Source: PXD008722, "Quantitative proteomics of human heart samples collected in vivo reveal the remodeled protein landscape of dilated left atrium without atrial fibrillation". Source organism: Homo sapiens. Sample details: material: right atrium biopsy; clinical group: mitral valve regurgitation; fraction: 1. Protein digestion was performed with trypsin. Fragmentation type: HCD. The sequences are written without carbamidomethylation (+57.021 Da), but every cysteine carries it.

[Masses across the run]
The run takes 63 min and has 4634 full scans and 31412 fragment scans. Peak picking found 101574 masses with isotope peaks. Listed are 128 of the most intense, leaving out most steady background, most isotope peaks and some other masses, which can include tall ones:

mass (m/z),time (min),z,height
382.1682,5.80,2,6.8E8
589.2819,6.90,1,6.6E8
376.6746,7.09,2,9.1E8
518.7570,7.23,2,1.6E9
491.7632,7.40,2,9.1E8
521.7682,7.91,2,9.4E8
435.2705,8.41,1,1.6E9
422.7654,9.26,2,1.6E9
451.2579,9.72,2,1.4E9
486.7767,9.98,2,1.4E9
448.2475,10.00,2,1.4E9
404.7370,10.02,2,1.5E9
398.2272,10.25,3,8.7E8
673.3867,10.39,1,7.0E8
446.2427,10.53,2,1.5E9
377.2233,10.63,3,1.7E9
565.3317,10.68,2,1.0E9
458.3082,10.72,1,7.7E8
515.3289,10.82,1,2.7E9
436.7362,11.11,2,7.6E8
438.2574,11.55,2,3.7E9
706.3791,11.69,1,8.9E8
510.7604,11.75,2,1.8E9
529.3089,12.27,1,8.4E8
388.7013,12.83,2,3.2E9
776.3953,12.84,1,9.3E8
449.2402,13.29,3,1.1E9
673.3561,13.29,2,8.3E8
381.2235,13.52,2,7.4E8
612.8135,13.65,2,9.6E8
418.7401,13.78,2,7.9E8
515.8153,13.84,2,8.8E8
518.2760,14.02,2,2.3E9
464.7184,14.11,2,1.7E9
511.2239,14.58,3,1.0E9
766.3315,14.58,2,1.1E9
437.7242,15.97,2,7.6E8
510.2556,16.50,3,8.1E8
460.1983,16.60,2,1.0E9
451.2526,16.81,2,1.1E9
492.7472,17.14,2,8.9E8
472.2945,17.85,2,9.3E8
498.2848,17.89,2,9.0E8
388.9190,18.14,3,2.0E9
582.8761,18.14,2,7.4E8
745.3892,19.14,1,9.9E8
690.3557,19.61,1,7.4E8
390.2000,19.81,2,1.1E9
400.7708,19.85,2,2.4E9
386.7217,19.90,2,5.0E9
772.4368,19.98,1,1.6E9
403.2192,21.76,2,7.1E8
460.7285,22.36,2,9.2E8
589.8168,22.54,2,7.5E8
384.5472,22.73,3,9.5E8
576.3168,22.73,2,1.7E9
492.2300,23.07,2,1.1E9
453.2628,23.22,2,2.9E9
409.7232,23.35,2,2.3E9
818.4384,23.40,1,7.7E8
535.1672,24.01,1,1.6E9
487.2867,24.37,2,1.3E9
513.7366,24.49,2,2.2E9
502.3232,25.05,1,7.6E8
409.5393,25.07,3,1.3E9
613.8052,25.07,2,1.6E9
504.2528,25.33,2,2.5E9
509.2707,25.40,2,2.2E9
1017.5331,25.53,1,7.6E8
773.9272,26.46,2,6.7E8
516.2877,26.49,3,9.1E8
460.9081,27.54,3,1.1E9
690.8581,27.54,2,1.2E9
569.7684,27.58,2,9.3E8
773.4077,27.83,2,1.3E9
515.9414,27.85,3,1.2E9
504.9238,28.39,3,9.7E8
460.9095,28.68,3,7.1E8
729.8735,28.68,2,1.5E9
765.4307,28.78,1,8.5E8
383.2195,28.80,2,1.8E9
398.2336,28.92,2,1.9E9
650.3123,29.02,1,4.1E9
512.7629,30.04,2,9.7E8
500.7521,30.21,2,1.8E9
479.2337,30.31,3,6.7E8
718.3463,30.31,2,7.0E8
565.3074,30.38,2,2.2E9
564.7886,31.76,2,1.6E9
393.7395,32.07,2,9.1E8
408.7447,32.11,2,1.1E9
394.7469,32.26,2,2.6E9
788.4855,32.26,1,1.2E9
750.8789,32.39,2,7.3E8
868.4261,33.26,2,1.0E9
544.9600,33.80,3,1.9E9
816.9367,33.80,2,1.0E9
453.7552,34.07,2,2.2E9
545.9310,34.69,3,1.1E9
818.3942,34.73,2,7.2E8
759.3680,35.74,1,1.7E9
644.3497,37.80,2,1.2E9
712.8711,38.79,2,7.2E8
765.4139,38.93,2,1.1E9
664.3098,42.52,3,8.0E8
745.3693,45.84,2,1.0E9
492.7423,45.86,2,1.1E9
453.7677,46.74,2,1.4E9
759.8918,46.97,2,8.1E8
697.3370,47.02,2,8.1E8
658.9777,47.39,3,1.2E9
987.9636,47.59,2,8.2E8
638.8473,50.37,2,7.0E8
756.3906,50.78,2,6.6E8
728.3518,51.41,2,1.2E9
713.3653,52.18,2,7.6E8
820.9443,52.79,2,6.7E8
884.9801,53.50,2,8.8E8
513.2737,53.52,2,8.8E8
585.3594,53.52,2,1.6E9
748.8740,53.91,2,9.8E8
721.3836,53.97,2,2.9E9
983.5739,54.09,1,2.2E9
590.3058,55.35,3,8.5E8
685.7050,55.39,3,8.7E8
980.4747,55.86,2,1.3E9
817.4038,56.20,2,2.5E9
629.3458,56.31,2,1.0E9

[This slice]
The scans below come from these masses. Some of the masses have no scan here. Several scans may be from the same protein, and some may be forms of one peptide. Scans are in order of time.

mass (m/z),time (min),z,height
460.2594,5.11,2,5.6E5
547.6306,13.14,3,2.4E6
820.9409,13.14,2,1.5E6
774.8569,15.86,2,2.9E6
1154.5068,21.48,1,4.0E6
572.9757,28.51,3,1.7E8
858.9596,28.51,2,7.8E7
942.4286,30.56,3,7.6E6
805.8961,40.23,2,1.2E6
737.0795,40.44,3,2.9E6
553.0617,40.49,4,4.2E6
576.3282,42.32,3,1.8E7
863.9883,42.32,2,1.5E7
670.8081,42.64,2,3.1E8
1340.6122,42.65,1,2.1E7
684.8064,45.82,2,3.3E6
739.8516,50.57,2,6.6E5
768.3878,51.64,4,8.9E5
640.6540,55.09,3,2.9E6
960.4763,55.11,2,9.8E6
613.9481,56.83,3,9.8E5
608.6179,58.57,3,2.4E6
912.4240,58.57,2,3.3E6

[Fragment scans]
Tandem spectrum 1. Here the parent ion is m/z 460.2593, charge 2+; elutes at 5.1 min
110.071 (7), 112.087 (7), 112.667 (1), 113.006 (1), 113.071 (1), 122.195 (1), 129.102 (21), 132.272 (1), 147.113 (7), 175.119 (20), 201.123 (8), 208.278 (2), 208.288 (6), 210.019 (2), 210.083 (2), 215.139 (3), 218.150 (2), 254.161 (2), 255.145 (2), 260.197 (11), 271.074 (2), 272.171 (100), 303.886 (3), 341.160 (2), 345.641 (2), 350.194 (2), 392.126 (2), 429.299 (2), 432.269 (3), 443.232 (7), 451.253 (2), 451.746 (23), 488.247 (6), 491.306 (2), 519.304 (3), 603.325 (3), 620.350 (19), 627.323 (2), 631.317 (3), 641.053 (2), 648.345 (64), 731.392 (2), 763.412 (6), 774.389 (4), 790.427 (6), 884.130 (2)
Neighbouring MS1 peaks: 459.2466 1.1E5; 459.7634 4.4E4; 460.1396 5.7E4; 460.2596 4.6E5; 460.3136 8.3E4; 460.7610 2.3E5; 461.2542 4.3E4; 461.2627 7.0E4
Interpretation: KFRSEPR
Match confidence: high
Alternatives: none in contention
From: Isoform 10 of Sorbin and SH3 domain-containing protein 2 (SORBS2, O94875-10) (or a close relative)
Assigned peaks: 272.171 (y2); 648.345 (b5); 451.746 (prec-NH3²⁺); 175.119 (y1); 620.350 (a5); 112.087 (imm. R-NH3); 488.247 (y4); 774.389 (y6-NH3); 631.317 (b5-NH3); 519.304 (b4); 432.269 (b3); 255.145 (y2-NH3); 451.253 (prec-H2O²⁺); 491.306 (a4); 627.323 (y5-NH3); 254.161 (y2-H2O)

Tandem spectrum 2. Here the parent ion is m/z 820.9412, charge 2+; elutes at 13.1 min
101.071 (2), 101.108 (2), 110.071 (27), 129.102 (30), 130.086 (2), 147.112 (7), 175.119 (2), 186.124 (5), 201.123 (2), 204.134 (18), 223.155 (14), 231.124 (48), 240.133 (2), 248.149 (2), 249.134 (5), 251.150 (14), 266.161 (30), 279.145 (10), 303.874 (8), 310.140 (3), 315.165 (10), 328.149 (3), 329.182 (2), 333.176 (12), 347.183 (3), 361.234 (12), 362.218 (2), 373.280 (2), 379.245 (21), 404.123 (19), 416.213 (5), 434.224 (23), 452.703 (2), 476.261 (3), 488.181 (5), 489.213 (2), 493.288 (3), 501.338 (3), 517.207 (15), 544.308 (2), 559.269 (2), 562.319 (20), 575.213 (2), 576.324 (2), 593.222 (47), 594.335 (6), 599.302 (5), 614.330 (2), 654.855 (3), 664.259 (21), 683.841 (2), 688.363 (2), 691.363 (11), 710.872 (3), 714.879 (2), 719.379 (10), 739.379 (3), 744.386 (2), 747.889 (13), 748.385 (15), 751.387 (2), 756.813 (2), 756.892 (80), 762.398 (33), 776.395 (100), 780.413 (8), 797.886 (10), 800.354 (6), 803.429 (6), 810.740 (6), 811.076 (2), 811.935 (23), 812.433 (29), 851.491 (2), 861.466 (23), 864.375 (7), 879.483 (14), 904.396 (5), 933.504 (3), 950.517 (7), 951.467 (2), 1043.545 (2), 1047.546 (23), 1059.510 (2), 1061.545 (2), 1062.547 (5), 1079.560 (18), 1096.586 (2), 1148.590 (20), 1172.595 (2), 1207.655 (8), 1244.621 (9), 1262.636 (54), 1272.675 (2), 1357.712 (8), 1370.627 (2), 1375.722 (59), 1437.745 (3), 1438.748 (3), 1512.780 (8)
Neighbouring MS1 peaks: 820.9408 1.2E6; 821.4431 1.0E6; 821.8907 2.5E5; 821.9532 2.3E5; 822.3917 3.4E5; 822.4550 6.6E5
Interpretation: KHINTWVAEKTEGK
Match confidence: very high
Alternatives: none in contention
From: Serpin B6 (SERPINB6, P35237)
Assigned peaks: 756.892 (y13²⁺); 1375.722 (y12); 1262.636 (y11); 762.398 (y7); 129.102 (y1-H2O); 266.161 (b2); 812.433 (prec-NH3²⁺); 110.071 (imm. H); 811.935 (prec-H2O²⁺); 1047.546 (y9); 434.224 (y4); 861.466 (y8); 379.245 (b3); 1148.590 (y10); 562.319 (y5); 1079.560 (b9); 204.134 (y2); 748.385 (y13-NH3²⁺); 251.150 (int(HI)); 223.155 (int(HI-CO)); 879.483 (b7); 747.889 (b13²⁺); 361.234 (b3-H2O); 333.176 (y3); 691.363 (y6); 719.379 (b12²⁺); 315.165 (y3-H2O); 1244.621 (y11-H2O); 1207.655 (b10); 780.413 (b6); 1357.712 (y12-H2O); 1512.780 (y13); 950.517 (b8); 147.112 (y1); 594.335 (b5); 249.134 (b2-NH3); 416.213 (y4-H2O); 186.124 (y2-H2O); 493.288 (b4); 476.261 (b4-NH3); 654.855 (b11²⁺); 1438.748 (b12 13C); 739.379 (b13-NH3²⁺); 1437.745 (b12); 688.363 (y12²⁺); 329.182 (int(INT)); 576.324 (b5-H2O); 130.086 (y1-NH3); 248.149 (b2-H2O); 744.386 (y7-H2O); 101.108 (a1); 851.491 (a7); 362.218 (b3-NH3); 544.308 (y5-H2O); 1061.545 (b9-H2O)

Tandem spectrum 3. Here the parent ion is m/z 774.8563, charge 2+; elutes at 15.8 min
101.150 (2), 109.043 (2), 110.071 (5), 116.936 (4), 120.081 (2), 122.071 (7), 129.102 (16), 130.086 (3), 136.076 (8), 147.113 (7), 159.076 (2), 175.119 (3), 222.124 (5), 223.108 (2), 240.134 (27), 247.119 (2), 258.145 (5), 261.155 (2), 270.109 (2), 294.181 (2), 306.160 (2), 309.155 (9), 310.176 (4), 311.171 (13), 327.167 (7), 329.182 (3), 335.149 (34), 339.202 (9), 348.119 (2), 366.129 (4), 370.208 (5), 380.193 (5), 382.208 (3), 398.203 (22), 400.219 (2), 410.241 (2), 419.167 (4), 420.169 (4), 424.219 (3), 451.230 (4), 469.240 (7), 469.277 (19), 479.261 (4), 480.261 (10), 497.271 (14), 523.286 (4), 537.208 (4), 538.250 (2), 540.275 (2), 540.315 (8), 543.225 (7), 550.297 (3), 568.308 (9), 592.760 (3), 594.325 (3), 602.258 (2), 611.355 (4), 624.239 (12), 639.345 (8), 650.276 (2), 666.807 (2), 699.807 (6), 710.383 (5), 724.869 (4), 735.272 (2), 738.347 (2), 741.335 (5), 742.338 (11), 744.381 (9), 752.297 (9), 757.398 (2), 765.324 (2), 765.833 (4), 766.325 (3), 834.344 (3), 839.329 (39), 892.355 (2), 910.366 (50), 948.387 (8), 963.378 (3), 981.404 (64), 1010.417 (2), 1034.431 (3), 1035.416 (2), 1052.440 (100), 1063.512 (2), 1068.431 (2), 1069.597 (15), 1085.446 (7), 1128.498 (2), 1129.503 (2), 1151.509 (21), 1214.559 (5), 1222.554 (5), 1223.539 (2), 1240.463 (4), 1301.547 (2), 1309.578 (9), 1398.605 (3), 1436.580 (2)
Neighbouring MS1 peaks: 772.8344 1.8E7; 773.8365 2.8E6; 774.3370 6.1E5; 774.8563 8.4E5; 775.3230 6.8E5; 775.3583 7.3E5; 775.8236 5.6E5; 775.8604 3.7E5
Interpretation: [Gln->pyro-Glu]-QKSAVAAASQSSDCR
Match confidence: very high
Alternatives: none in contention
From: Isoform 10 of Sorbin and SH3 domain-containing protein 2 (SORBS2, O94875-10)
Assigned peaks: 1052.440 (y10); 981.404 (y9); 910.366 (y8); 839.329 (y7); 335.149 (y2); 240.134 (b2); 398.203 (b4); 1151.509 (y11); 469.277 (a5); 497.271 (b5); 311.171 (b7-H2O²⁺); 624.239 (y5); 1309.578 (y13); 568.308 (b6); 309.155 (b3-H2O); 752.297 (y6); 639.345 (b7); 540.315 (a6); 327.167 (b3); 380.193 (b4-H2O); 1222.554 (y12); 258.145 (int(SAV)); 710.383 (b8); 222.124 (b2-H2O); 1214.559 (b13); 370.208 (a4); 537.208 (y4); 479.261 (b5-H2O); 611.355 (a7); 420.169 (y7²⁺); 175.119 (y1); 550.297 (b6-H2O); 1034.431 (y10-H2O); 329.182 (int(SAVA)); 1035.416 (y10-NH3); 735.272 (y6-NH3); 892.355 (y8-H2O); 159.076 (int(SA)); 223.108 (b2-NH3)

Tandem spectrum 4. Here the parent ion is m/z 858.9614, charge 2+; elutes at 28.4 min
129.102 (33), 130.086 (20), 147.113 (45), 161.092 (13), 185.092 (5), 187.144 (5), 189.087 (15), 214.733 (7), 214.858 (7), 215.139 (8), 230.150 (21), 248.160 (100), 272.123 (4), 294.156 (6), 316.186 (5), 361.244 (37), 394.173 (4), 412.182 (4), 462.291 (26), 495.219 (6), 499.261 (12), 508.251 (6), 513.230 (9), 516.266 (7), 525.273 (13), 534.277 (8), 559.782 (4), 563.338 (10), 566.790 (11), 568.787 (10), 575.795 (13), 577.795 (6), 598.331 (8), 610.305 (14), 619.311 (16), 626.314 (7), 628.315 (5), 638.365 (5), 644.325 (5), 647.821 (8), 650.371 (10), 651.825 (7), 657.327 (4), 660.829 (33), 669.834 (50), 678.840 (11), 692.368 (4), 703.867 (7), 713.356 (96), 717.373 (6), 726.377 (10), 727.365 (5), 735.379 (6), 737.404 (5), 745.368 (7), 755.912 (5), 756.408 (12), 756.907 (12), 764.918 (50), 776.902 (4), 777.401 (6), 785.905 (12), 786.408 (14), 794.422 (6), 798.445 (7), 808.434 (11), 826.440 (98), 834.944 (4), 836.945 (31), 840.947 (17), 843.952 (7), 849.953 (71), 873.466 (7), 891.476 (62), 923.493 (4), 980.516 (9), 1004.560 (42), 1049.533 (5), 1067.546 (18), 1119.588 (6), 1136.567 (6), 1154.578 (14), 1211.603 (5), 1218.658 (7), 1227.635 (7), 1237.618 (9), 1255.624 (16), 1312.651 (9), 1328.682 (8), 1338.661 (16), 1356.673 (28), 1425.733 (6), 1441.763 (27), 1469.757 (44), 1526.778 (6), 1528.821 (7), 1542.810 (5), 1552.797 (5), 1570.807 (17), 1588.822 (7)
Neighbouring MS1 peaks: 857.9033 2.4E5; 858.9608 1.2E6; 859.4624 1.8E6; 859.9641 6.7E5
Interpretation: TSPGRVDLPGSSTTLTK
Match confidence: very high
Alternatives: none in contention
From: Isoform 10 of Sorbin and SH3 domain-containing protein 2 (SORBS2, O94875-10) (or a close relative)
Assigned peaks: 248.160 (y2); 826.440 (b8); 713.356 (b7); 849.953 (prec-H2O²⁺); 891.476 (y9); 764.918 (y15²⁺); 669.834 (b14-H2O²⁺); 147.113 (y1); 1469.757 (b15); 1004.560 (y10); 361.244 (y3); 129.102 (y1-H2O); 1356.673 (b14); 1441.763 (a15); 462.291 (y4); 230.150 (y2-H2O); 130.086 (y1-NH3); 1067.546 (b11); 1570.807 (b16); 1255.624 (b13); 1338.661 (b14-H2O); 619.311 (b13-H2O²⁺); 189.087 (b2); 1154.578 (b12); 786.408 (b16²⁺ 13C); 161.092 (a2); 525.273 (b11-H2O²⁺); 756.907 (y15-NH3²⁺ 13C); 785.905 (b16²⁺); 499.261 (b5); 756.408 (y15-NH3²⁺); 808.434 (y16²⁺); 678.840 (b14²⁺); 563.338 (y5); 568.787 (b12-H2O²⁺); 726.377 (b15-H2O²⁺); 650.371 (y6); 980.516 (b10); 1237.618 (b13-H2O); 215.139 (int(TL)); 1328.682 (a14); 598.331 (b6); 534.277 (b11²⁺); 1218.658 (y12); 1227.635 (a13); 1528.821 (y15); 798.445 (a8); 873.466 (y9-H2O); 1136.567 (b12-H2O); 1119.588 (y11); 794.422 (y8); 735.379 (b15²⁺); 577.795 (b12²⁺); 777.401 (y8-NH3); 638.365 (int(PGRVDL)); 1049.533 (b11-H2O); 628.315 (b13²⁺); 755.912 (y15-H2O²⁺); 1552.797 (b16-H2O); 1542.810 (a16); 185.092 (int(SP)); 737.404 (y7); 316.186 (int(TTL)); 187.144 (int(TL-CO)); 776.902 (b16-H2O²⁺); 923.493 (b9)

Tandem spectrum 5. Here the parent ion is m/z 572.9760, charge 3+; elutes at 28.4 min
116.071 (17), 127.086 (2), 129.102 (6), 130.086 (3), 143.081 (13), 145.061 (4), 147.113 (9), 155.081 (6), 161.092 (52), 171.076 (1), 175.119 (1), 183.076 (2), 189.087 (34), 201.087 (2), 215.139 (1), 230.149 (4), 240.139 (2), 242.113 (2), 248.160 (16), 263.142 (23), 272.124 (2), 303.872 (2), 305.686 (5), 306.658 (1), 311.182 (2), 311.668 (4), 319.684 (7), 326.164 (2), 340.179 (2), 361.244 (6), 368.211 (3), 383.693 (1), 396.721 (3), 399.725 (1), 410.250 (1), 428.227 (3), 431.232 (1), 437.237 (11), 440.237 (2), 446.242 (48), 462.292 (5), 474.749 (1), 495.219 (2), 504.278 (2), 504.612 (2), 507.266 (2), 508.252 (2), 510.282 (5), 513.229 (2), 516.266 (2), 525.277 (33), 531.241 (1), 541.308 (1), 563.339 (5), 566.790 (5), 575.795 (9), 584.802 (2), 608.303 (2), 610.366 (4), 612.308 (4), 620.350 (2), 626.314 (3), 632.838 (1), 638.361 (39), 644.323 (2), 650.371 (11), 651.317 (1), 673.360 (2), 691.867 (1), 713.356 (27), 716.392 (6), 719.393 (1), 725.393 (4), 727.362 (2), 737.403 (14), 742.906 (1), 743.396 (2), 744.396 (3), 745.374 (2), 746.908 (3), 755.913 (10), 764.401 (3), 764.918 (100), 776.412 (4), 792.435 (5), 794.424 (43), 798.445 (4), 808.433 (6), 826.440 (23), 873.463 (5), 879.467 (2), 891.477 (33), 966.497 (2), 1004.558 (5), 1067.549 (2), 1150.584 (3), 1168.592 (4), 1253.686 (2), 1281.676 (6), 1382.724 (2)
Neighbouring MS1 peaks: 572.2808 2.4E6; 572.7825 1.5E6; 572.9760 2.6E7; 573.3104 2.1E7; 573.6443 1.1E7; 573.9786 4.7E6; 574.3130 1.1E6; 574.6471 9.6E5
The same neutral mass as scan 4, at another charge and at about the same time. Recurring here: that scan's y5, y6, y7, y8, y9, y10, y15²⁺ and y16²⁺.
Interpretation: TSPGRVDLPGSSTTLTK
Match confidence: very high
Alternatives: none in contention
From: Isoform 10 of Sorbin and SH3 domain-containing protein 2 (SORBS2, O94875-10) (or a close relative)
Assigned peaks: 764.918 (y15²⁺); 161.092 (a2); 446.242 (y9²⁺); 794.424 (y8); 638.361 (int(PGRVDL)); 189.087 (b2); 525.277 (b11-H2O²⁺); 891.477 (y9); 713.356 (b7); 826.440 (b8); 116.071 (y2-NH3²⁺); 248.160 (y2); 737.403 (y7); 650.371 (y6); 437.237 (y9-H2O²⁺); 755.913 (y15-H2O²⁺); 147.113 (y1); 129.102 (y1-H2O); 808.433 (y16²⁺); 361.244 (y3); 716.392 (y14²⁺); 155.081 (int(PG)); 1004.558 (y10); 510.282 (y15³⁺); 873.463 (y9-H2O); 462.292 (y4); 563.339 (y5); 776.412 (y8-H2O); 230.149 (y2-H2O); 145.061 (int(GS)); 798.445 (a8); 130.086 (y1-NH3); 428.227 (int(GRVD)); 1067.549 (b11); 242.113 (int(SPG)); 127.086 (int(PG-CO)); 311.182 (int(PGR)); 215.139 (int(TL)); 719.393 (y7-H2O); 410.250 (int(PGRV)); 171.076 (b2-H2O); 531.241 (int(PGSSTT))

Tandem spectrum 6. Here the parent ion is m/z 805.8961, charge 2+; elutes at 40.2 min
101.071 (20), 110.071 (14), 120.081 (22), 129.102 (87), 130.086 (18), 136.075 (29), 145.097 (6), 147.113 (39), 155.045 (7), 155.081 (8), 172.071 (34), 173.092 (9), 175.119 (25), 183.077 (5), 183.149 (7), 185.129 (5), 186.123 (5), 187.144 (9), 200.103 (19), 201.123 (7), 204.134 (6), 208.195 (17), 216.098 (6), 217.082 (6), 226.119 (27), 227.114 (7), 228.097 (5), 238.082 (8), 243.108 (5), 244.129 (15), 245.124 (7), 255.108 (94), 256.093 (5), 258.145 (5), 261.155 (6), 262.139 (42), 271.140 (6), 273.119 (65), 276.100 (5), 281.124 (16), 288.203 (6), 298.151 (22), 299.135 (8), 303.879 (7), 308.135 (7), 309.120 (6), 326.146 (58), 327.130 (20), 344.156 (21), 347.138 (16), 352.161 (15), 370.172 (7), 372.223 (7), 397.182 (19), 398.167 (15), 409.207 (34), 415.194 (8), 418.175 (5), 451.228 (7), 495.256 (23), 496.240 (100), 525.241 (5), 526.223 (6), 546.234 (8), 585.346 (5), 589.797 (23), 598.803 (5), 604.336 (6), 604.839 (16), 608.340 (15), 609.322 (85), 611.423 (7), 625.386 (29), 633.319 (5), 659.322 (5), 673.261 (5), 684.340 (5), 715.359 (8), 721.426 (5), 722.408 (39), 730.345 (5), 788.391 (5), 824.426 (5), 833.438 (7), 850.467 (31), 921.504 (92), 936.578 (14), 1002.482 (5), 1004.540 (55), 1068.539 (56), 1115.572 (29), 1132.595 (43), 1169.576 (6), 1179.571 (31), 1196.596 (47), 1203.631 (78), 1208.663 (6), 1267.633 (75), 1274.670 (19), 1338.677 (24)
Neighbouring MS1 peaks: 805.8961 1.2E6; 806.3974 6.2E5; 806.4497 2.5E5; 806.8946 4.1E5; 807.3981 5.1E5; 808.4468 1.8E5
Interpretation: GNTAAQM[Oxidation]AQILSFN[Deamidated]K
Match confidence: very high
Alternatives: none in contention
From: Serpin B6 (SERPINB6, P35237)
Assigned peaks: 496.240 (y4); 255.108 (b3-H2O); 921.504 (y8); 129.102 (y1-H2O); 609.322 (y5); 1203.631 (y11-CH4SO); 1267.633 (y11); 273.119 (b3); 326.146 (b4-H2O); 1068.539 (y9); 1004.540 (y9-CH4SO); 1196.596 (y10); 1132.595 (y10-CH4SO); 262.139 (y2); 147.113 (y1); 722.408 (y6); 172.071 (b2); 409.207 (y3); 1179.571 (y10-NH3); 850.467 (y7); 1338.677 (y12); 589.797 (y10-H2O²⁺); 120.081 (imm. F); 344.156 (b4); 101.071 (imm. Q); 327.130 (b4-NH3); 397.182 (b5-H2O); 1274.670 (y12-CH4SO); 200.103 (int(AQ)); 130.086 (y1-NH3); 347.138 (int(AQM[Oxidation])); 244.129 (y2-H2O); 398.167 (b5-NH3); 173.092 (int(TA)); 415.194 (b5); 155.081 (int(TA-H2O)); 833.438 (y7-NH3); 201.123 (int(LS)); 155.045 (b2-NH3); 245.124 (a3); 526.223 (b6-NH3); 145.097 (int(TA-CO)); 271.140 (int(AAQ)); 216.098 (int(NT)); 598.803 (y10²⁺); 525.241 (b6-H2O); 276.100 (int(QM[Oxidation])); 418.175 (int(AAQM[Oxidation])); 673.261 (b7-NH3); 256.093 (b3-NH3)

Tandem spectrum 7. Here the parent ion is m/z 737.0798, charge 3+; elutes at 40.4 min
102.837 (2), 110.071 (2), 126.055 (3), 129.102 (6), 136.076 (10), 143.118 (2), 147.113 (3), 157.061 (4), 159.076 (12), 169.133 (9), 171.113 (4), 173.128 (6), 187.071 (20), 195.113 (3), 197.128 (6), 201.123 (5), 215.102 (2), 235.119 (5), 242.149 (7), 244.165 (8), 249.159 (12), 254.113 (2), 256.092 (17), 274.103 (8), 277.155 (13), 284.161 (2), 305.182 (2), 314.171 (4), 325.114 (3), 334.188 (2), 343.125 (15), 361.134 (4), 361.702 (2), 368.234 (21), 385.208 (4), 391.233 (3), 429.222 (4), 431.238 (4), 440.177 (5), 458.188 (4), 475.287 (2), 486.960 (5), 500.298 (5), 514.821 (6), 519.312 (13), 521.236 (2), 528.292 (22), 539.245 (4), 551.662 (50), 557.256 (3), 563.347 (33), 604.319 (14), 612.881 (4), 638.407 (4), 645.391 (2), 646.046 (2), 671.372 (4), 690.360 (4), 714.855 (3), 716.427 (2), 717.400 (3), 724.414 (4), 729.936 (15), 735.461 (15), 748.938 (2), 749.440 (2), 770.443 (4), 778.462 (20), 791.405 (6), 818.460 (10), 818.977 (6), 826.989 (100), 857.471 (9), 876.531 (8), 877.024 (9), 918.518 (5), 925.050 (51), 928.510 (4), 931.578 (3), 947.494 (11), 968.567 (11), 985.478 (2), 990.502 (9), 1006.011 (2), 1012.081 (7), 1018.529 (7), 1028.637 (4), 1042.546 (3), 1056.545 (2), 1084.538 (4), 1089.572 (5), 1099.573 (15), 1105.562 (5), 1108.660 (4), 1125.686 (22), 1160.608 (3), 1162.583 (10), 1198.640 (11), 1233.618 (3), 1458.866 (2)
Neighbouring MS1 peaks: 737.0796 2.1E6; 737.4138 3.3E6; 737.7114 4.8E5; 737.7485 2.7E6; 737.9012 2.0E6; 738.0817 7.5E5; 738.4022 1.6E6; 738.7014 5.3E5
Interpretation: DASSPVPPPHVPPPVPPLRPR
Match confidence: very high
Alternatives: none in contention
From: Isoform 10 of Sorbin and SH3 domain-containing protein 2 (SORBS2, O94875-10) (or a close relative)
Assigned peaks: 826.989 (y15²⁺); 925.050 (y17²⁺); 563.347 (y10²⁺); 1125.686 (y10); 528.292 (int(PPPHV)); 368.234 (y6²⁺); 187.071 (b2); 778.462 (y14²⁺); 256.092 (b3-H2O); 729.936 (y13²⁺); 735.461 (y6); 343.125 (b4-H2O); 159.076 (a2); 968.567 (y18²⁺); 169.133 (int(PV-CO)); 274.103 (b3); 876.531 (y16²⁺); 1012.081 (y19²⁺); 197.128 (int(PV)); 514.821 (y9²⁺); 235.119 (int(PH)); 440.177 (b5-H2O); 1084.538 (b11); 431.238 (int(PPHV)); 458.188 (b5); 361.134 (b4); 429.222 (int(PPPH)); 1108.660 (y10-NH3); 638.407 (y5); 539.245 (b6-H2O); 1028.637 (y9); 612.881 (y11²⁺); 557.256 (b6); 195.113 (int(PP)); 931.578 (y8); 391.233 (int(PVPP)); 985.478 (b10); 110.071 (imm. H); 334.188 (int(PHV)); 1056.545 (a11); 284.161 (int(SPV)); 1458.866 (y13); 646.046 (y18³⁺)
Probably co-isolated: IYVGNASVAQDIPK/2 at m/z 737.90, with 147.113 (y1); 244.165 (y2); 277.155 (b2); 671.372 (y6); 770.443 (y7); 857.471 (y8); 928.510 (y9); 1042.546 (y10); 1099.573 (y11); 1198.640 (y12)

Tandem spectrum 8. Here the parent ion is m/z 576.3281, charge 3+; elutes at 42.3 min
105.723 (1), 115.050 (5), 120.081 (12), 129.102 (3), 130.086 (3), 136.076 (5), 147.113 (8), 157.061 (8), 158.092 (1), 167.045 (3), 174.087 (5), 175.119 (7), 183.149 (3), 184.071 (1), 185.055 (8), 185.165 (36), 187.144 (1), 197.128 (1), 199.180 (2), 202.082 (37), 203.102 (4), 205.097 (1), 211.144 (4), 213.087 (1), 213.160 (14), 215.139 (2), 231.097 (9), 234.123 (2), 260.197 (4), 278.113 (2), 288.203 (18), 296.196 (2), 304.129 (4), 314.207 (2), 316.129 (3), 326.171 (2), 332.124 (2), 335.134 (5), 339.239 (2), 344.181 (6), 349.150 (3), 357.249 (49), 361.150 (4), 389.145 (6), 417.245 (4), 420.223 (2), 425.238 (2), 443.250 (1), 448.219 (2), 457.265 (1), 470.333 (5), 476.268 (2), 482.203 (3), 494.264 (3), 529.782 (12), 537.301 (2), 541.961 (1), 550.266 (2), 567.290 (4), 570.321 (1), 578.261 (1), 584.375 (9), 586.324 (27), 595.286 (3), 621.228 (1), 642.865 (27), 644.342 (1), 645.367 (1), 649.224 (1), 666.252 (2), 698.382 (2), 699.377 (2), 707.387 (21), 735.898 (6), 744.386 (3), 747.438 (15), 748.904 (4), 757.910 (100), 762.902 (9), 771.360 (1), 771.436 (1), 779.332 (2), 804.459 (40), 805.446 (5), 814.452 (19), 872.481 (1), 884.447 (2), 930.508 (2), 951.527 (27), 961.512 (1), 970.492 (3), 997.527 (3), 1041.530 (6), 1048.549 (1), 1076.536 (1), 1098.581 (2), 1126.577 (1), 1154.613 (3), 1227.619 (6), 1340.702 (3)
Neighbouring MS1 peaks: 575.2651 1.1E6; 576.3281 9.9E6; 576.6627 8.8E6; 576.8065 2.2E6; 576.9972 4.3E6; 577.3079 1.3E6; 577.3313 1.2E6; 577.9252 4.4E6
Interpretation: VLTEIIASRTPEELR
Match confidence: very high
Alternatives: none in contention
From: Annexin A5 (ANXA5, P08758)
Assigned peaks: 757.910 (y13²⁺); 185.165 (a2); 642.865 (y11²⁺); 586.324 (y10²⁺); 707.387 (y12²⁺); 814.452 (y14²⁺); 288.203 (y2); 213.160 (b2); 529.782 (y9²⁺); 231.097 (int(TE)); 175.119 (y1); 1041.530 (y9-NH3); 344.181 (int(LTE)); 805.446 (y14-H2O²⁺); 748.904 (y13-H2O²⁺); 203.102 (int(TE-CO)); 417.245 (y3); 744.386 (y6); 494.264 (y8²⁺); 970.492 (y8-NH3); 1154.613 (y10-NH3); 215.139 (int(LT)); 425.238 (b4-H2O); 326.171 (int(LTE-H2O)); 296.196 (b3-H2O); 314.207 (b3); 698.382 (y12-H2O²⁺); 457.265 (int(LTEI)); 443.250 (b4); 197.128 (int(LT-H2O)); 213.087 (int(TE-H2O)); 187.144 (int(LT-CO)); 570.321 (prec-H2O³⁺); 158.092 (y1-NH3)

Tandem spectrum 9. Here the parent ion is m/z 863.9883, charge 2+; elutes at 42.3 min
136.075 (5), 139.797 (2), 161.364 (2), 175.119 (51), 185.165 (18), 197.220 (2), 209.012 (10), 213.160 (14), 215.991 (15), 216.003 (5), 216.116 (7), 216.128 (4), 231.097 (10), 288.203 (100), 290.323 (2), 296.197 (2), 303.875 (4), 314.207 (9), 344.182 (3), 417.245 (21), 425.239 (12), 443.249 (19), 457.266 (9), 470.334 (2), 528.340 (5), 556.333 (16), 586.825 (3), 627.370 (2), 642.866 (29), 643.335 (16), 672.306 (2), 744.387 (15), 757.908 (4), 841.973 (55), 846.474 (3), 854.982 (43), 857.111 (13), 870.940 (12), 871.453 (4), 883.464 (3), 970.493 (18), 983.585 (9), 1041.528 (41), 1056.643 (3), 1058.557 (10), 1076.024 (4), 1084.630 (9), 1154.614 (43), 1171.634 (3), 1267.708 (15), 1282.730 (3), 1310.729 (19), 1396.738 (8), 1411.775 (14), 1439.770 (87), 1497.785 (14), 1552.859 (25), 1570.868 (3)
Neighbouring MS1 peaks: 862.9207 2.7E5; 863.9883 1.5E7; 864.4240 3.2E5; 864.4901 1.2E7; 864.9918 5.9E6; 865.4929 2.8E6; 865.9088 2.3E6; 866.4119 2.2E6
Same neutral mass as scan 8, in a different charge state and at about the same time. Shared peaks include scan 8's b3, b4, y1, y2, y3, y6, y11²⁺ and y13²⁺.
Interpretation: VLTEIIASRTPEELR
Match confidence: very high
Alternatives: none in contention
From: Annexin A5 (ANXA5, P08758)
Assigned peaks: 288.203 (y2); 1439.770 (b13); 175.119 (y1); 1154.614 (y10-NH3); 854.982 (prec-H2O²⁺); 1041.528 (y9-NH3); 642.866 (y11²⁺); 1552.859 (b14); 417.245 (y3); 1310.729 (b12); 443.249 (b4); 185.165 (a2); 970.493 (y8-NH3); 643.335 (y5); 556.333 (b5); 744.387 (y6); 1267.708 (y11-NH3); 1411.775 (a13); 1497.785 (y13-NH3); 213.160 (b2); 425.239 (b4-H2O); 1058.557 (y9); 231.097 (int(TE)); 1084.630 (b10); 314.207 (b3); 457.266 (int(LTEI)); 983.585 (b9); 1396.738 (y12-NH3); 528.340 (a5); 757.908 (y13²⁺); 883.464 (y7-NH3); 344.182 (int(LTE)); 1171.634 (y10); 1056.643 (a10); 1282.730 (a12); 296.197 (b3-H2O)

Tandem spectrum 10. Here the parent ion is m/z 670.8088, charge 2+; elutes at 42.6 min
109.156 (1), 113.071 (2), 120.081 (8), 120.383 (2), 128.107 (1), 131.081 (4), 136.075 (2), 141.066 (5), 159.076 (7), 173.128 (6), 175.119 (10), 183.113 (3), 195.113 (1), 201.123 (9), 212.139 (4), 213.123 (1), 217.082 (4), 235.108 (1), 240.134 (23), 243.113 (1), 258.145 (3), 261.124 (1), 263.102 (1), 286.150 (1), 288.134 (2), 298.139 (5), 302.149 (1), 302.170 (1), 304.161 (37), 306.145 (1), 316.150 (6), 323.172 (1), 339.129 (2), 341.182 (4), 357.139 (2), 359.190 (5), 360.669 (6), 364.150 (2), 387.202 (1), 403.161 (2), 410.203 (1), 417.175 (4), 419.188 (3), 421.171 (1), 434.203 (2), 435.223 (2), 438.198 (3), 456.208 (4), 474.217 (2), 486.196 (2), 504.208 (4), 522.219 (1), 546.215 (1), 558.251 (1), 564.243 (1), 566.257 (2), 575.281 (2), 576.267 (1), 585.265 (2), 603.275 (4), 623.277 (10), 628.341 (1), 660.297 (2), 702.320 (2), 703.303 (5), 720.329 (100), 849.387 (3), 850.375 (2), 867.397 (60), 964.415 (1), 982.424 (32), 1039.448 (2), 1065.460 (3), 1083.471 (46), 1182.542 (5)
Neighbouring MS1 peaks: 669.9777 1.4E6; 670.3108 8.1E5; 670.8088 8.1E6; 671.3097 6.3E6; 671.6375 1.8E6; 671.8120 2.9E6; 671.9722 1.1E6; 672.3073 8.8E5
Interpretation: GTVTDFPGFDER
Match confidence: very high
Alternatives: none in contention
From: Annexin A5 (ANXA5, P08758)
Assigned peaks: 720.329 (y6); 867.397 (y7); 1083.471 (y9); 304.161 (y2); 982.424 (y8); 240.134 (b3-H2O); 175.119 (y1); 623.277 (y5); 201.123 (int(TV)); 120.081 (imm. F); 159.076 (b2); 173.128 (int(TV-CO)); 360.669 (y6²⁺); 316.150 (int(VTD)); 298.139 (int(VTD-H2O)); 1182.542 (y10); 703.303 (y6-NH3); 359.190 (b4); 141.066 (b2-H2O); 341.182 (b4-H2O); 456.208 (b5-H2O); 131.081 (a2); 217.082 (int(TD)); 417.175 (int(DFPG)); 603.275 (b6-H2O); 1065.460 (y9-H2O); 849.387 (y7-H2O); 258.145 (b3); 419.188 (y3); 183.113 (int(TV-H2O)); 850.375 (y7-NH3); 434.203 (y7²⁺); 364.150 (int(TDF)); 566.257 (y4); 474.217 (b5); 702.320 (y6-H2O); 235.108 (int(DF-CO)); 302.170 (int(TVT)); 546.215 (int(PGFDE)); 302.149 (int(FPG)); 263.102 (int(DF)); 286.150 (y2-H2O); 964.415 (y8-H2O)

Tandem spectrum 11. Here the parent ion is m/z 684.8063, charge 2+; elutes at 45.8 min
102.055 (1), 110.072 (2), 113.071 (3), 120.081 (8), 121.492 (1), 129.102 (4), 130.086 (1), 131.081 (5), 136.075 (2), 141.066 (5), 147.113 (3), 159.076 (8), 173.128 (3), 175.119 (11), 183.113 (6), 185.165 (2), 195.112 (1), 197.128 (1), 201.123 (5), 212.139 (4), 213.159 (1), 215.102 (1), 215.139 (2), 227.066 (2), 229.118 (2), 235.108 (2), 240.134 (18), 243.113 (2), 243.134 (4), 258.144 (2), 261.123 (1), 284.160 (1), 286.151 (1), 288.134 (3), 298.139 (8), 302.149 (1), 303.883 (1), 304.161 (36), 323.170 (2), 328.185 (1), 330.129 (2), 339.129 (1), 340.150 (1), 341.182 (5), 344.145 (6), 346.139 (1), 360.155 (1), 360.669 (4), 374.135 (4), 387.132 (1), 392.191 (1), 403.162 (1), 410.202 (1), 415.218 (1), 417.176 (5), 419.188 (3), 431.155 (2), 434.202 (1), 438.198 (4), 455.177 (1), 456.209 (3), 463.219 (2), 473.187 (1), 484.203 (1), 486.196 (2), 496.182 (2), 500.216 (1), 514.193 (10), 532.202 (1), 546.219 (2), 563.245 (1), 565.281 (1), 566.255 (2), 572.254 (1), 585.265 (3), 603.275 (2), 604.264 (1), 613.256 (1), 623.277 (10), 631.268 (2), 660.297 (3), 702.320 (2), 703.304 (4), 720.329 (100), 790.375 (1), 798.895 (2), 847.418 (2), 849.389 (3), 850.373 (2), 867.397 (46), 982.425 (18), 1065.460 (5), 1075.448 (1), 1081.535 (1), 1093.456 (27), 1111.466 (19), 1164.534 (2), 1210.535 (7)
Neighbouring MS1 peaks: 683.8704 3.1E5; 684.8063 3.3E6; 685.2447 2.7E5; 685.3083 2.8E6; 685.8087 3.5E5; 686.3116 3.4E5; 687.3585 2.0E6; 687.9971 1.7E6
Relative to scan 10, this peptide measures about 27.99 Da heavier. The peaks in common include that scan's y3, y4, y5, y6, y6²⁺, y7, y7²⁺ and y8. Shifted by that mass: scan 10's y9 to 1111.466, y10 to 1210.535.
Interpretation: GTVT[Formyl]DFPGFDER
Match confidence: high
Alternatives: none in contention
From: Annexin A5 (ANXA5, P08758)
Assigned peaks: 720.329 (y6); 867.397 (y7); 304.161 (y2); 1093.456 (y9-H2O); 1111.466 (y9); 982.425 (y8); 240.134 (b3-H2O); 175.119 (y1); 623.277 (y5); 159.076 (b2); 120.081 (imm. F); 1210.535 (y10); 183.113 (int(TV-H2O)); 344.145 (int(VT[Formyl]D)); 131.081 (a2); 1065.460 (b10); 417.176 (int(DFPG)); 141.066 (b2-H2O); 201.123 (int(TV)); 360.669 (y6²⁺); 703.304 (y6-NH3); 173.128 (int(TV-CO)); 419.188 (y3); 849.389 (y7-H2O); 229.118 (int(VT[Formyl])); 258.144 (b3); 702.320 (y6-H2O); 566.255 (y4); 850.373 (y7-NH3); 546.219 (int(PGFDE)); 631.268 (b6-H2O); 102.055 (imm. E); 484.203 (b5-H2O); 434.202 (y7²⁺); 360.155 (int(DFP)); 286.151 (y2-H2O); 302.149 (int(FPG))

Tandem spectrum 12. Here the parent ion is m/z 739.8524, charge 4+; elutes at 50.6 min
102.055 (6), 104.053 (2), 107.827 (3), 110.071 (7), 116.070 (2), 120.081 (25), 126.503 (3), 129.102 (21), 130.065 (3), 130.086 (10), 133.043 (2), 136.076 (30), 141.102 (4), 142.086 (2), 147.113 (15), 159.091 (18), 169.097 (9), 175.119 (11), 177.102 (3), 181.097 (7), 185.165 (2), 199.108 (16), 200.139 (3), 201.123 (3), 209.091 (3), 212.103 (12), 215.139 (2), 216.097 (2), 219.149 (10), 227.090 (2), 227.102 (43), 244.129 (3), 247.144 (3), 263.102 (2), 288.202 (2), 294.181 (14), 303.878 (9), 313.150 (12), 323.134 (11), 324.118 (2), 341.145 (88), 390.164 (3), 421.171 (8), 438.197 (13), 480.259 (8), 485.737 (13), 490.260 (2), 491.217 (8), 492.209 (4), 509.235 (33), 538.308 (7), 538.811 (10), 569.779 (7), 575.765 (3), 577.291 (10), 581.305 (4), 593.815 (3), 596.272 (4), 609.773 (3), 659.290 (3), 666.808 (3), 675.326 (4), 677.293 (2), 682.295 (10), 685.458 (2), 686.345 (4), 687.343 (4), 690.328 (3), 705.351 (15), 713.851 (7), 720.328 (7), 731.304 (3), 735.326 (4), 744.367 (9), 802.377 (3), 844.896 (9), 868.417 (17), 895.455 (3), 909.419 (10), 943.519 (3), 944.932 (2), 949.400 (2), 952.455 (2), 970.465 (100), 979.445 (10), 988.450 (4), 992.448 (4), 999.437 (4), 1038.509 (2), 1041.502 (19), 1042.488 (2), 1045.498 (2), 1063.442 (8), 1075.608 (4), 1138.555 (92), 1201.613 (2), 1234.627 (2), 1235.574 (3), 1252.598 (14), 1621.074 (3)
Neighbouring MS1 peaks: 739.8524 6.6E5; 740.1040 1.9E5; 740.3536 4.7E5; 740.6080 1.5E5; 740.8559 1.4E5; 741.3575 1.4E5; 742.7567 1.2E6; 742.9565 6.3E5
Interpretation: KPLDYVQDHSSGVFN[Deamidated]EASLYQSSIDR
Match confidence: high
Alternatives: none in contention
From: Isoform 10 of Sorbin and SH3 domain-containing protein 2 (SORBS2, O94875-10) (or a close relative)
Assigned peaks: 136.076 (imm. Y); 120.081 (imm. F); 868.417 (y7); 705.351 (y6); 1252.598 (b11-H2O); 175.119 (y1); 577.291 (y5); 909.419 (b16²⁺); 979.445 (b18-H2O²⁺); 844.896 (b15²⁺); 110.071 (imm. H); 713.851 (b13²⁺); 102.055 (imm. E); 988.450 (b18²⁺); 687.343 (y6-H2O); 944.932 (b17²⁺); 490.260 (y4)

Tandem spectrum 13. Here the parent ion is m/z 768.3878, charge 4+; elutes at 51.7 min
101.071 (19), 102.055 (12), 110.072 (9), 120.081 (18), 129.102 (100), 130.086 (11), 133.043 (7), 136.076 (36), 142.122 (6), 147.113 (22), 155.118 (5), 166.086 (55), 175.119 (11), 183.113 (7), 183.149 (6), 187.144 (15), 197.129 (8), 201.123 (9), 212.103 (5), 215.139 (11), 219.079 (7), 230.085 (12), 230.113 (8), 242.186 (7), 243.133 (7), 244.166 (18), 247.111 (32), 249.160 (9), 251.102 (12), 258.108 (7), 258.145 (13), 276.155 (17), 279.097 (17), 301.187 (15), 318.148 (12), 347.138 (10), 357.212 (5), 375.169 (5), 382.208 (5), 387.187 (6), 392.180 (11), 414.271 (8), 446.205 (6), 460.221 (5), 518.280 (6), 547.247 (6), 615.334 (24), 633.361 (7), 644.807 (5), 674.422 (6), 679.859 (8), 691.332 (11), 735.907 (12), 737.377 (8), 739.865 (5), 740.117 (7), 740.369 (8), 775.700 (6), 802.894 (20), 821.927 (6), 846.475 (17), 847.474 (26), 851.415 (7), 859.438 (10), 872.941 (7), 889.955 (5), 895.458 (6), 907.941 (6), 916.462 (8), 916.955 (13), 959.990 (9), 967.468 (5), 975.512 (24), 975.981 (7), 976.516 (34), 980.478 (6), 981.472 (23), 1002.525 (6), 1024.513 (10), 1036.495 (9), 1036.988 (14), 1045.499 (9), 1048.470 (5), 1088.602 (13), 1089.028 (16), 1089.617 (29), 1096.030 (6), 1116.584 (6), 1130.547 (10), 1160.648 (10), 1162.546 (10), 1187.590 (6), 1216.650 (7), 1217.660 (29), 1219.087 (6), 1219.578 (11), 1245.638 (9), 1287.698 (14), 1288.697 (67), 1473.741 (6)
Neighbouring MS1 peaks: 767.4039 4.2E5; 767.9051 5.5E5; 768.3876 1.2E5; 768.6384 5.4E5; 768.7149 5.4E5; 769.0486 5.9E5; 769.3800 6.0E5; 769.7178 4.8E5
Interpretation: IKDYLLM[Oxidation]EEEFIRNQEQMKPLEEK with an M+1 precursor
Match confidence: very high
Alternatives: none in contention
From: 26S proteasome regulatory subunit 4 (PSMC1, P62191)
Assigned peaks: 129.102 (y1-H2O); 136.076 (imm. Y); 615.334 (y5); 147.113 (y1); 101.071 (imm. Q); 120.081 (imm. F); 276.155 (y2); 1089.028 (y17²⁺); 258.145 (y2-H2O); 102.055 (imm. E); 130.086 (y1-NH3); 1219.578 (b19-NH3²⁺); 1162.546 (y18²⁺); 1024.513 (y16²⁺); 1130.547 (y18-CH4SO²⁺); 959.990 (y15²⁺); 740.369 (y23⁴⁺ 13C2); 242.186 (b2); 633.361 (b5); 740.117 (y23⁴⁺ 13C); 851.415 (b20³⁺); 1219.087 (y19²⁺); 895.458 (y14²⁺); 387.187 (y3-H2O); 518.280 (y4); 821.927 (y13²⁺); 1002.525 (y8); 357.212 (b3); 739.865 (y23⁴⁺)

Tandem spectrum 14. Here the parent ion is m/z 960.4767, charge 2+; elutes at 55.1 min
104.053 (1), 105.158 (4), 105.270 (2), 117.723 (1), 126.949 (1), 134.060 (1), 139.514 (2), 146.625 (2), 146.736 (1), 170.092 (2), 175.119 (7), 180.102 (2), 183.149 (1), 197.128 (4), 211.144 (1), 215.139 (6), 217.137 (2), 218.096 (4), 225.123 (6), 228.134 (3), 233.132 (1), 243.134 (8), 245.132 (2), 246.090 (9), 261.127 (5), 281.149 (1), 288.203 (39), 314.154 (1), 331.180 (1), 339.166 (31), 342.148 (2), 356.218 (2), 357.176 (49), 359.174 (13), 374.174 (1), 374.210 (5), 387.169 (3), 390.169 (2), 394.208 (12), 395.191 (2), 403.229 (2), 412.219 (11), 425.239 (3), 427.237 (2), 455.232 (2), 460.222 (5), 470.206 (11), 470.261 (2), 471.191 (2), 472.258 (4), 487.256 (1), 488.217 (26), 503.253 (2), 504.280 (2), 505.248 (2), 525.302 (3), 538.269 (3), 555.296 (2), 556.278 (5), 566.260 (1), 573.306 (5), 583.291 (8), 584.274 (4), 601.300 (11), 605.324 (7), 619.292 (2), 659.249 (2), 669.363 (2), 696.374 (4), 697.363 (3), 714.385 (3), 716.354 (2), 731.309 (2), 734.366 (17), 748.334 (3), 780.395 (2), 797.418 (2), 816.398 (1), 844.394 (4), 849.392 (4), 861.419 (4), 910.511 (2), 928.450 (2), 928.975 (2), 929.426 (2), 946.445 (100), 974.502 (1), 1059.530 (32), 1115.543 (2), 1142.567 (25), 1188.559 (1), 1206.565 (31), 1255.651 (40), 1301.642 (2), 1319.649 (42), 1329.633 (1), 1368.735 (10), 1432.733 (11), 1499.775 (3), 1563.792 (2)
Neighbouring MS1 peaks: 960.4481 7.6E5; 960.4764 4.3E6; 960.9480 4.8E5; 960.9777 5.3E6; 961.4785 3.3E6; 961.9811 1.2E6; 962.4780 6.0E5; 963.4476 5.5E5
Interpretation: ELNMIIM[Oxidation]LPDETTDLR
Match confidence: very high
Alternatives: none in contention
From: Serpin B6 (SERPINB6, P35237)
Assigned peaks: 946.445 (y8); 357.176 (b3); 1319.649 (y11); 1255.651 (y11-CH4SO); 288.203 (y2); 1059.530 (y9); 339.166 (b3-H2O); 1206.565 (y10); 488.217 (b4); 1142.567 (y10-CH4SO); 734.366 (y6); 359.174 (int(LNM)); 470.206 (b4-H2O); 601.300 (b5); 1432.733 (y12); 1368.735 (y12-CH4SO); 246.090 (int(NM)); 243.134 (b2); 583.291 (b5-H2O); 605.324 (y5); 175.119 (y1); 225.123 (b2-H2O); 215.139 (a2); 374.210 (int(IIM[Oxidation])); 460.222 (a4); 261.127 (int(IM[Oxidation])); 573.306 (a5); 584.274 (b5-NH3); 861.419 (b7); 472.258 (int(LNMI)); 218.096 (int(NM-CO)); 696.374 (b6-H2O); 849.392 (y7); 844.394 (b7-NH3); 228.134 (int(LN)); 714.385 (b6); 697.363 (b6-NH3); 1499.775 (y13-CH4SO); 797.418 (b7-CH4SO); 1301.642 (y11-H2O); 403.229 (y3); 716.354 (y6-H2O); 471.191 (b4-NH3); 217.137 (int(MI-CO)); 245.132 (int(MI)); 504.280 (y4); 929.426 (y8-NH3); 659.249 (int(PDETTD)); 910.511 (b8-CH4SO); 505.248 (int(MIIM[Oxidation])); 1188.559 (y10-H2O); 104.053 (imm. M); 183.149 (int(LP-CO)); 233.132 (int(IM[Oxidation]-CO)); 974.502 (b8); 211.144 (int(LP))

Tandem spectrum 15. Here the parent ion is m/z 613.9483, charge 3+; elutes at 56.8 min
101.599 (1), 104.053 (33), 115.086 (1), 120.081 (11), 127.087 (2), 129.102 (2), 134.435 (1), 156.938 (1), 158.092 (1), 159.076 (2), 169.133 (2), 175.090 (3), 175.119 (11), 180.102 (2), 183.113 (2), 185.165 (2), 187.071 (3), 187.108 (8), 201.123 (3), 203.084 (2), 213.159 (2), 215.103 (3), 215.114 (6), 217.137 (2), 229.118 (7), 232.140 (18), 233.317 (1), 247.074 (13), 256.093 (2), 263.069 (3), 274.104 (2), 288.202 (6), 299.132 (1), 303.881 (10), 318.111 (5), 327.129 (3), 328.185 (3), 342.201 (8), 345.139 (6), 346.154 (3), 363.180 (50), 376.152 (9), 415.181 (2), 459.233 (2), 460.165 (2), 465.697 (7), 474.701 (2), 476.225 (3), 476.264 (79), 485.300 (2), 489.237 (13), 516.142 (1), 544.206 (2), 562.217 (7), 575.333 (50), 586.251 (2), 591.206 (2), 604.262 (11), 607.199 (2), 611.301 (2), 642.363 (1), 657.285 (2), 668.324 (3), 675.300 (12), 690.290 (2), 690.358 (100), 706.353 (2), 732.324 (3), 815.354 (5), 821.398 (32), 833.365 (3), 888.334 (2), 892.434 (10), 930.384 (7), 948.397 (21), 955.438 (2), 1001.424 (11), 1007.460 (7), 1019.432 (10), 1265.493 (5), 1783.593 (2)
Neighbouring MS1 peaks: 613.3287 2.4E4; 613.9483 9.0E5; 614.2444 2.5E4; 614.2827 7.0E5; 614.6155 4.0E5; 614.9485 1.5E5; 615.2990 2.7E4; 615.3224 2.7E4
Interpretation: LDLM[Oxidation]DAGTDAMDVLMGR
Match confidence: very high
Alternatives: none in contention
From: Dynamin-1-like protein (DNM1L, O00429)
Assigned peaks: 690.358 (y6); 476.264 (y4); 575.333 (y5); 363.180 (y3); 104.053 (imm. M); 821.398 (y7); 948.397 (b9); 232.140 (y2); 489.237 (b4); 247.074 (int(MD)); 675.300 (b6); 1001.424 (b10-H2O); 175.119 (y1); 604.262 (b5); 1019.432 (b10); 892.434 (y8); 376.152 (int(DLM[Oxidation])); 187.108 (int(DV-CO)); 342.201 (b3); 1007.460 (y9); 930.384 (b9-H2O); 229.118 (b2); 215.114 (y2-NH3); 345.139 (int(DAGT)); 1265.493 (b12); 318.111 (int(DAM)); 815.354 (b8-H2O); 263.069 (int(M[Oxidation]D)); 215.103 (int(DV)); 732.324 (b7); 328.185 (int(DVL)); 201.123 (a2); 187.071 (int(DA)); 668.324 (b7-CH4SO); 175.090 (int(AM-CO)); 833.365 (b8); 346.154 (y3-NH3); 203.084 (int(AM)); 586.251 (b5-H2O); 459.233 (y4-NH3); 611.301 (b6-CH4SO); 657.285 (b6-H2O); 159.076 (int(GT)); 274.104 (int(GTD)); 185.165 (int(VL-CO)); 256.093 (int(GTD-H2O)); 955.438 (b10-CH4SO); 213.159 (int(VL)); 158.092 (y1-NH3)

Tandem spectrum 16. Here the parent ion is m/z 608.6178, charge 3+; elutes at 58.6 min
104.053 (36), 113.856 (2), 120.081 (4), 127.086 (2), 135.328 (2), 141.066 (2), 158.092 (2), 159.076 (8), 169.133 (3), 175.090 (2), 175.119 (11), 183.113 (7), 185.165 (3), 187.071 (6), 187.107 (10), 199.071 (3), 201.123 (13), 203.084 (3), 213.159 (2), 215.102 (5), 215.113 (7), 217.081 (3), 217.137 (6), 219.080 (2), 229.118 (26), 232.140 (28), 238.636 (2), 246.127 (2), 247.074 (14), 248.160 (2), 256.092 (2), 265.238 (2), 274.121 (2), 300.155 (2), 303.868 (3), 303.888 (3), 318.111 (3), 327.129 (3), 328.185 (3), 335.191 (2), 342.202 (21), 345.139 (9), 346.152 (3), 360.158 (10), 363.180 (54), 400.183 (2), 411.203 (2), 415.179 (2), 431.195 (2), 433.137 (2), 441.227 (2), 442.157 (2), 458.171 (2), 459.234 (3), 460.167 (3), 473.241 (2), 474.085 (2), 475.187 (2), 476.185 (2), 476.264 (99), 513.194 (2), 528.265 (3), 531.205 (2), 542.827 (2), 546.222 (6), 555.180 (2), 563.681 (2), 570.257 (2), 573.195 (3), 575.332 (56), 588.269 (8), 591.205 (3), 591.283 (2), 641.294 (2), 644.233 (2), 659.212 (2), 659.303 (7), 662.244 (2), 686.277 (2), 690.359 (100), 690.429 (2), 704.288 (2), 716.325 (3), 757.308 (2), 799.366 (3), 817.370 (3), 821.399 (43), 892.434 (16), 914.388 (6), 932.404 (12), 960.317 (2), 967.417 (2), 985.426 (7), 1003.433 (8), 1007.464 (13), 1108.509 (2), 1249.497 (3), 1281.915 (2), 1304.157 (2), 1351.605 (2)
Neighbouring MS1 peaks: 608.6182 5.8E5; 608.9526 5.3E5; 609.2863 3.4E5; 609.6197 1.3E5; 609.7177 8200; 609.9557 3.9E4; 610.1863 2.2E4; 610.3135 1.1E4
Compared with scan 15, the neutral mass is about 15.99 Da lighter. Shared peaks include that scan's y2, y3, y4, y5, y6, y7, y8 and y9. Moved by the same mass: scan 15's b4 to 473.241, b5 to 588.269, b6 to 659.303, b7 to 716.325, b8 to 817.370.
Interpretation: LDLMDAGTDAMDVLMGR
Match confidence: very high
Alternatives: none in contention
From: Dynamin-1-like protein (DNM1L, O00429)
Assigned peaks: 690.359 (y6); 476.264 (y4); 575.332 (y5); 363.180 (y3); 821.399 (y7); 104.053 (imm. M); 232.140 (y2); 229.118 (b2); 342.202 (b3); 892.434 (y8); 247.074 (int(MD)); 201.123 (a2); 1007.464 (y9); 932.404 (b9); 175.119 (y1); 187.107 (int(DV-CO)); 360.158 (int(DLM)); 345.139 (int(DAGT)); 159.076 (int(GT)); 588.269 (b5); 1003.433 (b10); 215.113 (y2-NH3); 659.303 (b6); 985.426 (b10-H2O); 914.388 (b9-H2O); 187.071 (int(DA)); 215.102 (int(DV)); 799.366 (b8-H2O); 1249.497 (b12); 716.325 (b7); 817.370 (b8); 328.185 (int(DVL)); 318.111 (int(MDA)); 459.234 (y4-NH3); 199.071 (int(TD-H2O)); 217.081 (int(TD)); 185.165 (int(VL-CO)); 203.084 (int(AM)); 346.152 (y3-NH3); 213.159 (int(VL)); 473.241 (b4); 433.137 (int(DAMD)); 475.187 (int(DLMD)); 641.294 (b6-H2O); 431.195 (int(LMDA)); 1108.509 (y10); 219.080 (int(MD-CO)); 238.636 (y4²⁺); 175.090 (int(AM-CO)); 570.257 (b5-H2O); 1351.605 (y13); 141.066 (int(GT-H2O)); 158.092 (y1-NH3); 411.203 (y7²⁺)

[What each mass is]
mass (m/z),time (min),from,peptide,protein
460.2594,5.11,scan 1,KFRSEPR,SORBS2 (or a close relative)
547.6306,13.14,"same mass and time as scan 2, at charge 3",KHINTWVAEKTEGK,SERPINB6
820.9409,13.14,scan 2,KHINTWVAEKTEGK,SERPINB6
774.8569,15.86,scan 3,[Gln->pyro-Glu]-QKSAVAAASQSSDCR,SORBS2
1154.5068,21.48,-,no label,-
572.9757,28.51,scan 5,TSPGRVDLPGSSTTLTK,SORBS2 (or a close relative)
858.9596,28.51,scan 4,TSPGRVDLPGSSTTLTK,SORBS2 (or a close relative)
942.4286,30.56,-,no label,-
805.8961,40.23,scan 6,GNTAAQM[Oxidation]AQILSFN[Deamidated]K,SERPINB6
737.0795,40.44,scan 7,DASSPVPPPHVPPPVPPLRPR,SORBS2 (or a close relative)
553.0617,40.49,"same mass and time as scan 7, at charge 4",DASSPVPPPHVPPPVPPLRPR,SORBS2 (or a close relative)
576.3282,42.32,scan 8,VLTEIIASRTPEELR,ANXA5
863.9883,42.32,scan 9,VLTEIIASRTPEELR,ANXA5
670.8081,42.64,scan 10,GTVTDFPGFDER,ANXA5
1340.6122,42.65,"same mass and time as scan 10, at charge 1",GTVTDFPGFDER,ANXA5
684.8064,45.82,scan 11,GTVT[Formyl]DFPGFDER,ANXA5
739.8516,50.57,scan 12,KPLDYVQDHSSGVFN[Deamidated]EASLYQSSIDR,SORBS2 (or a close relative)
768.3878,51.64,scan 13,IKDYLLM[Oxidation]EEEFIRNQEQMKPLEEK with an M+1 precursor,PSMC1
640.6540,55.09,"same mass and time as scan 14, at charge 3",ELNMIIM[Oxidation]LPDETTDLR,SERPINB6
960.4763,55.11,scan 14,ELNMIIM[Oxidation]LPDETTDLR,SERPINB6
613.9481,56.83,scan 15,LDLM[Oxidation]DAGTDAMDVLMGR,DNM1L
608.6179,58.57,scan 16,LDLMDAGTDAMDVLMGR,DNM1L
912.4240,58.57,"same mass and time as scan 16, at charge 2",LDLMDAGTDAMDVLMGR,DNM1L

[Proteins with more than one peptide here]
- Scans 1, 3, 4, 5, 7 and 12: 5 peptides of Isoform 10 of Sorbin and SH3 domain-containing protein 2 (SORBS2, O94875-10). These scans cover residues 149-163, 342-362, 383-389, 464-489 and 528-544 of its 824 residues. 4 of the peptides could also come from a close relative.
- Scans 2, 6 and 14: 3 peptides of Serpin B6 (SERPINB6, P35237). These scans cover residues 47-61, 132-145 and 227-242 of its 376 residues.
- Scans 8, 9, 10 and 11: 2 peptides of Annexin A5 (ANXA5, P08758). These scans cover residues 7-18 and 109-123 of its 320 residues.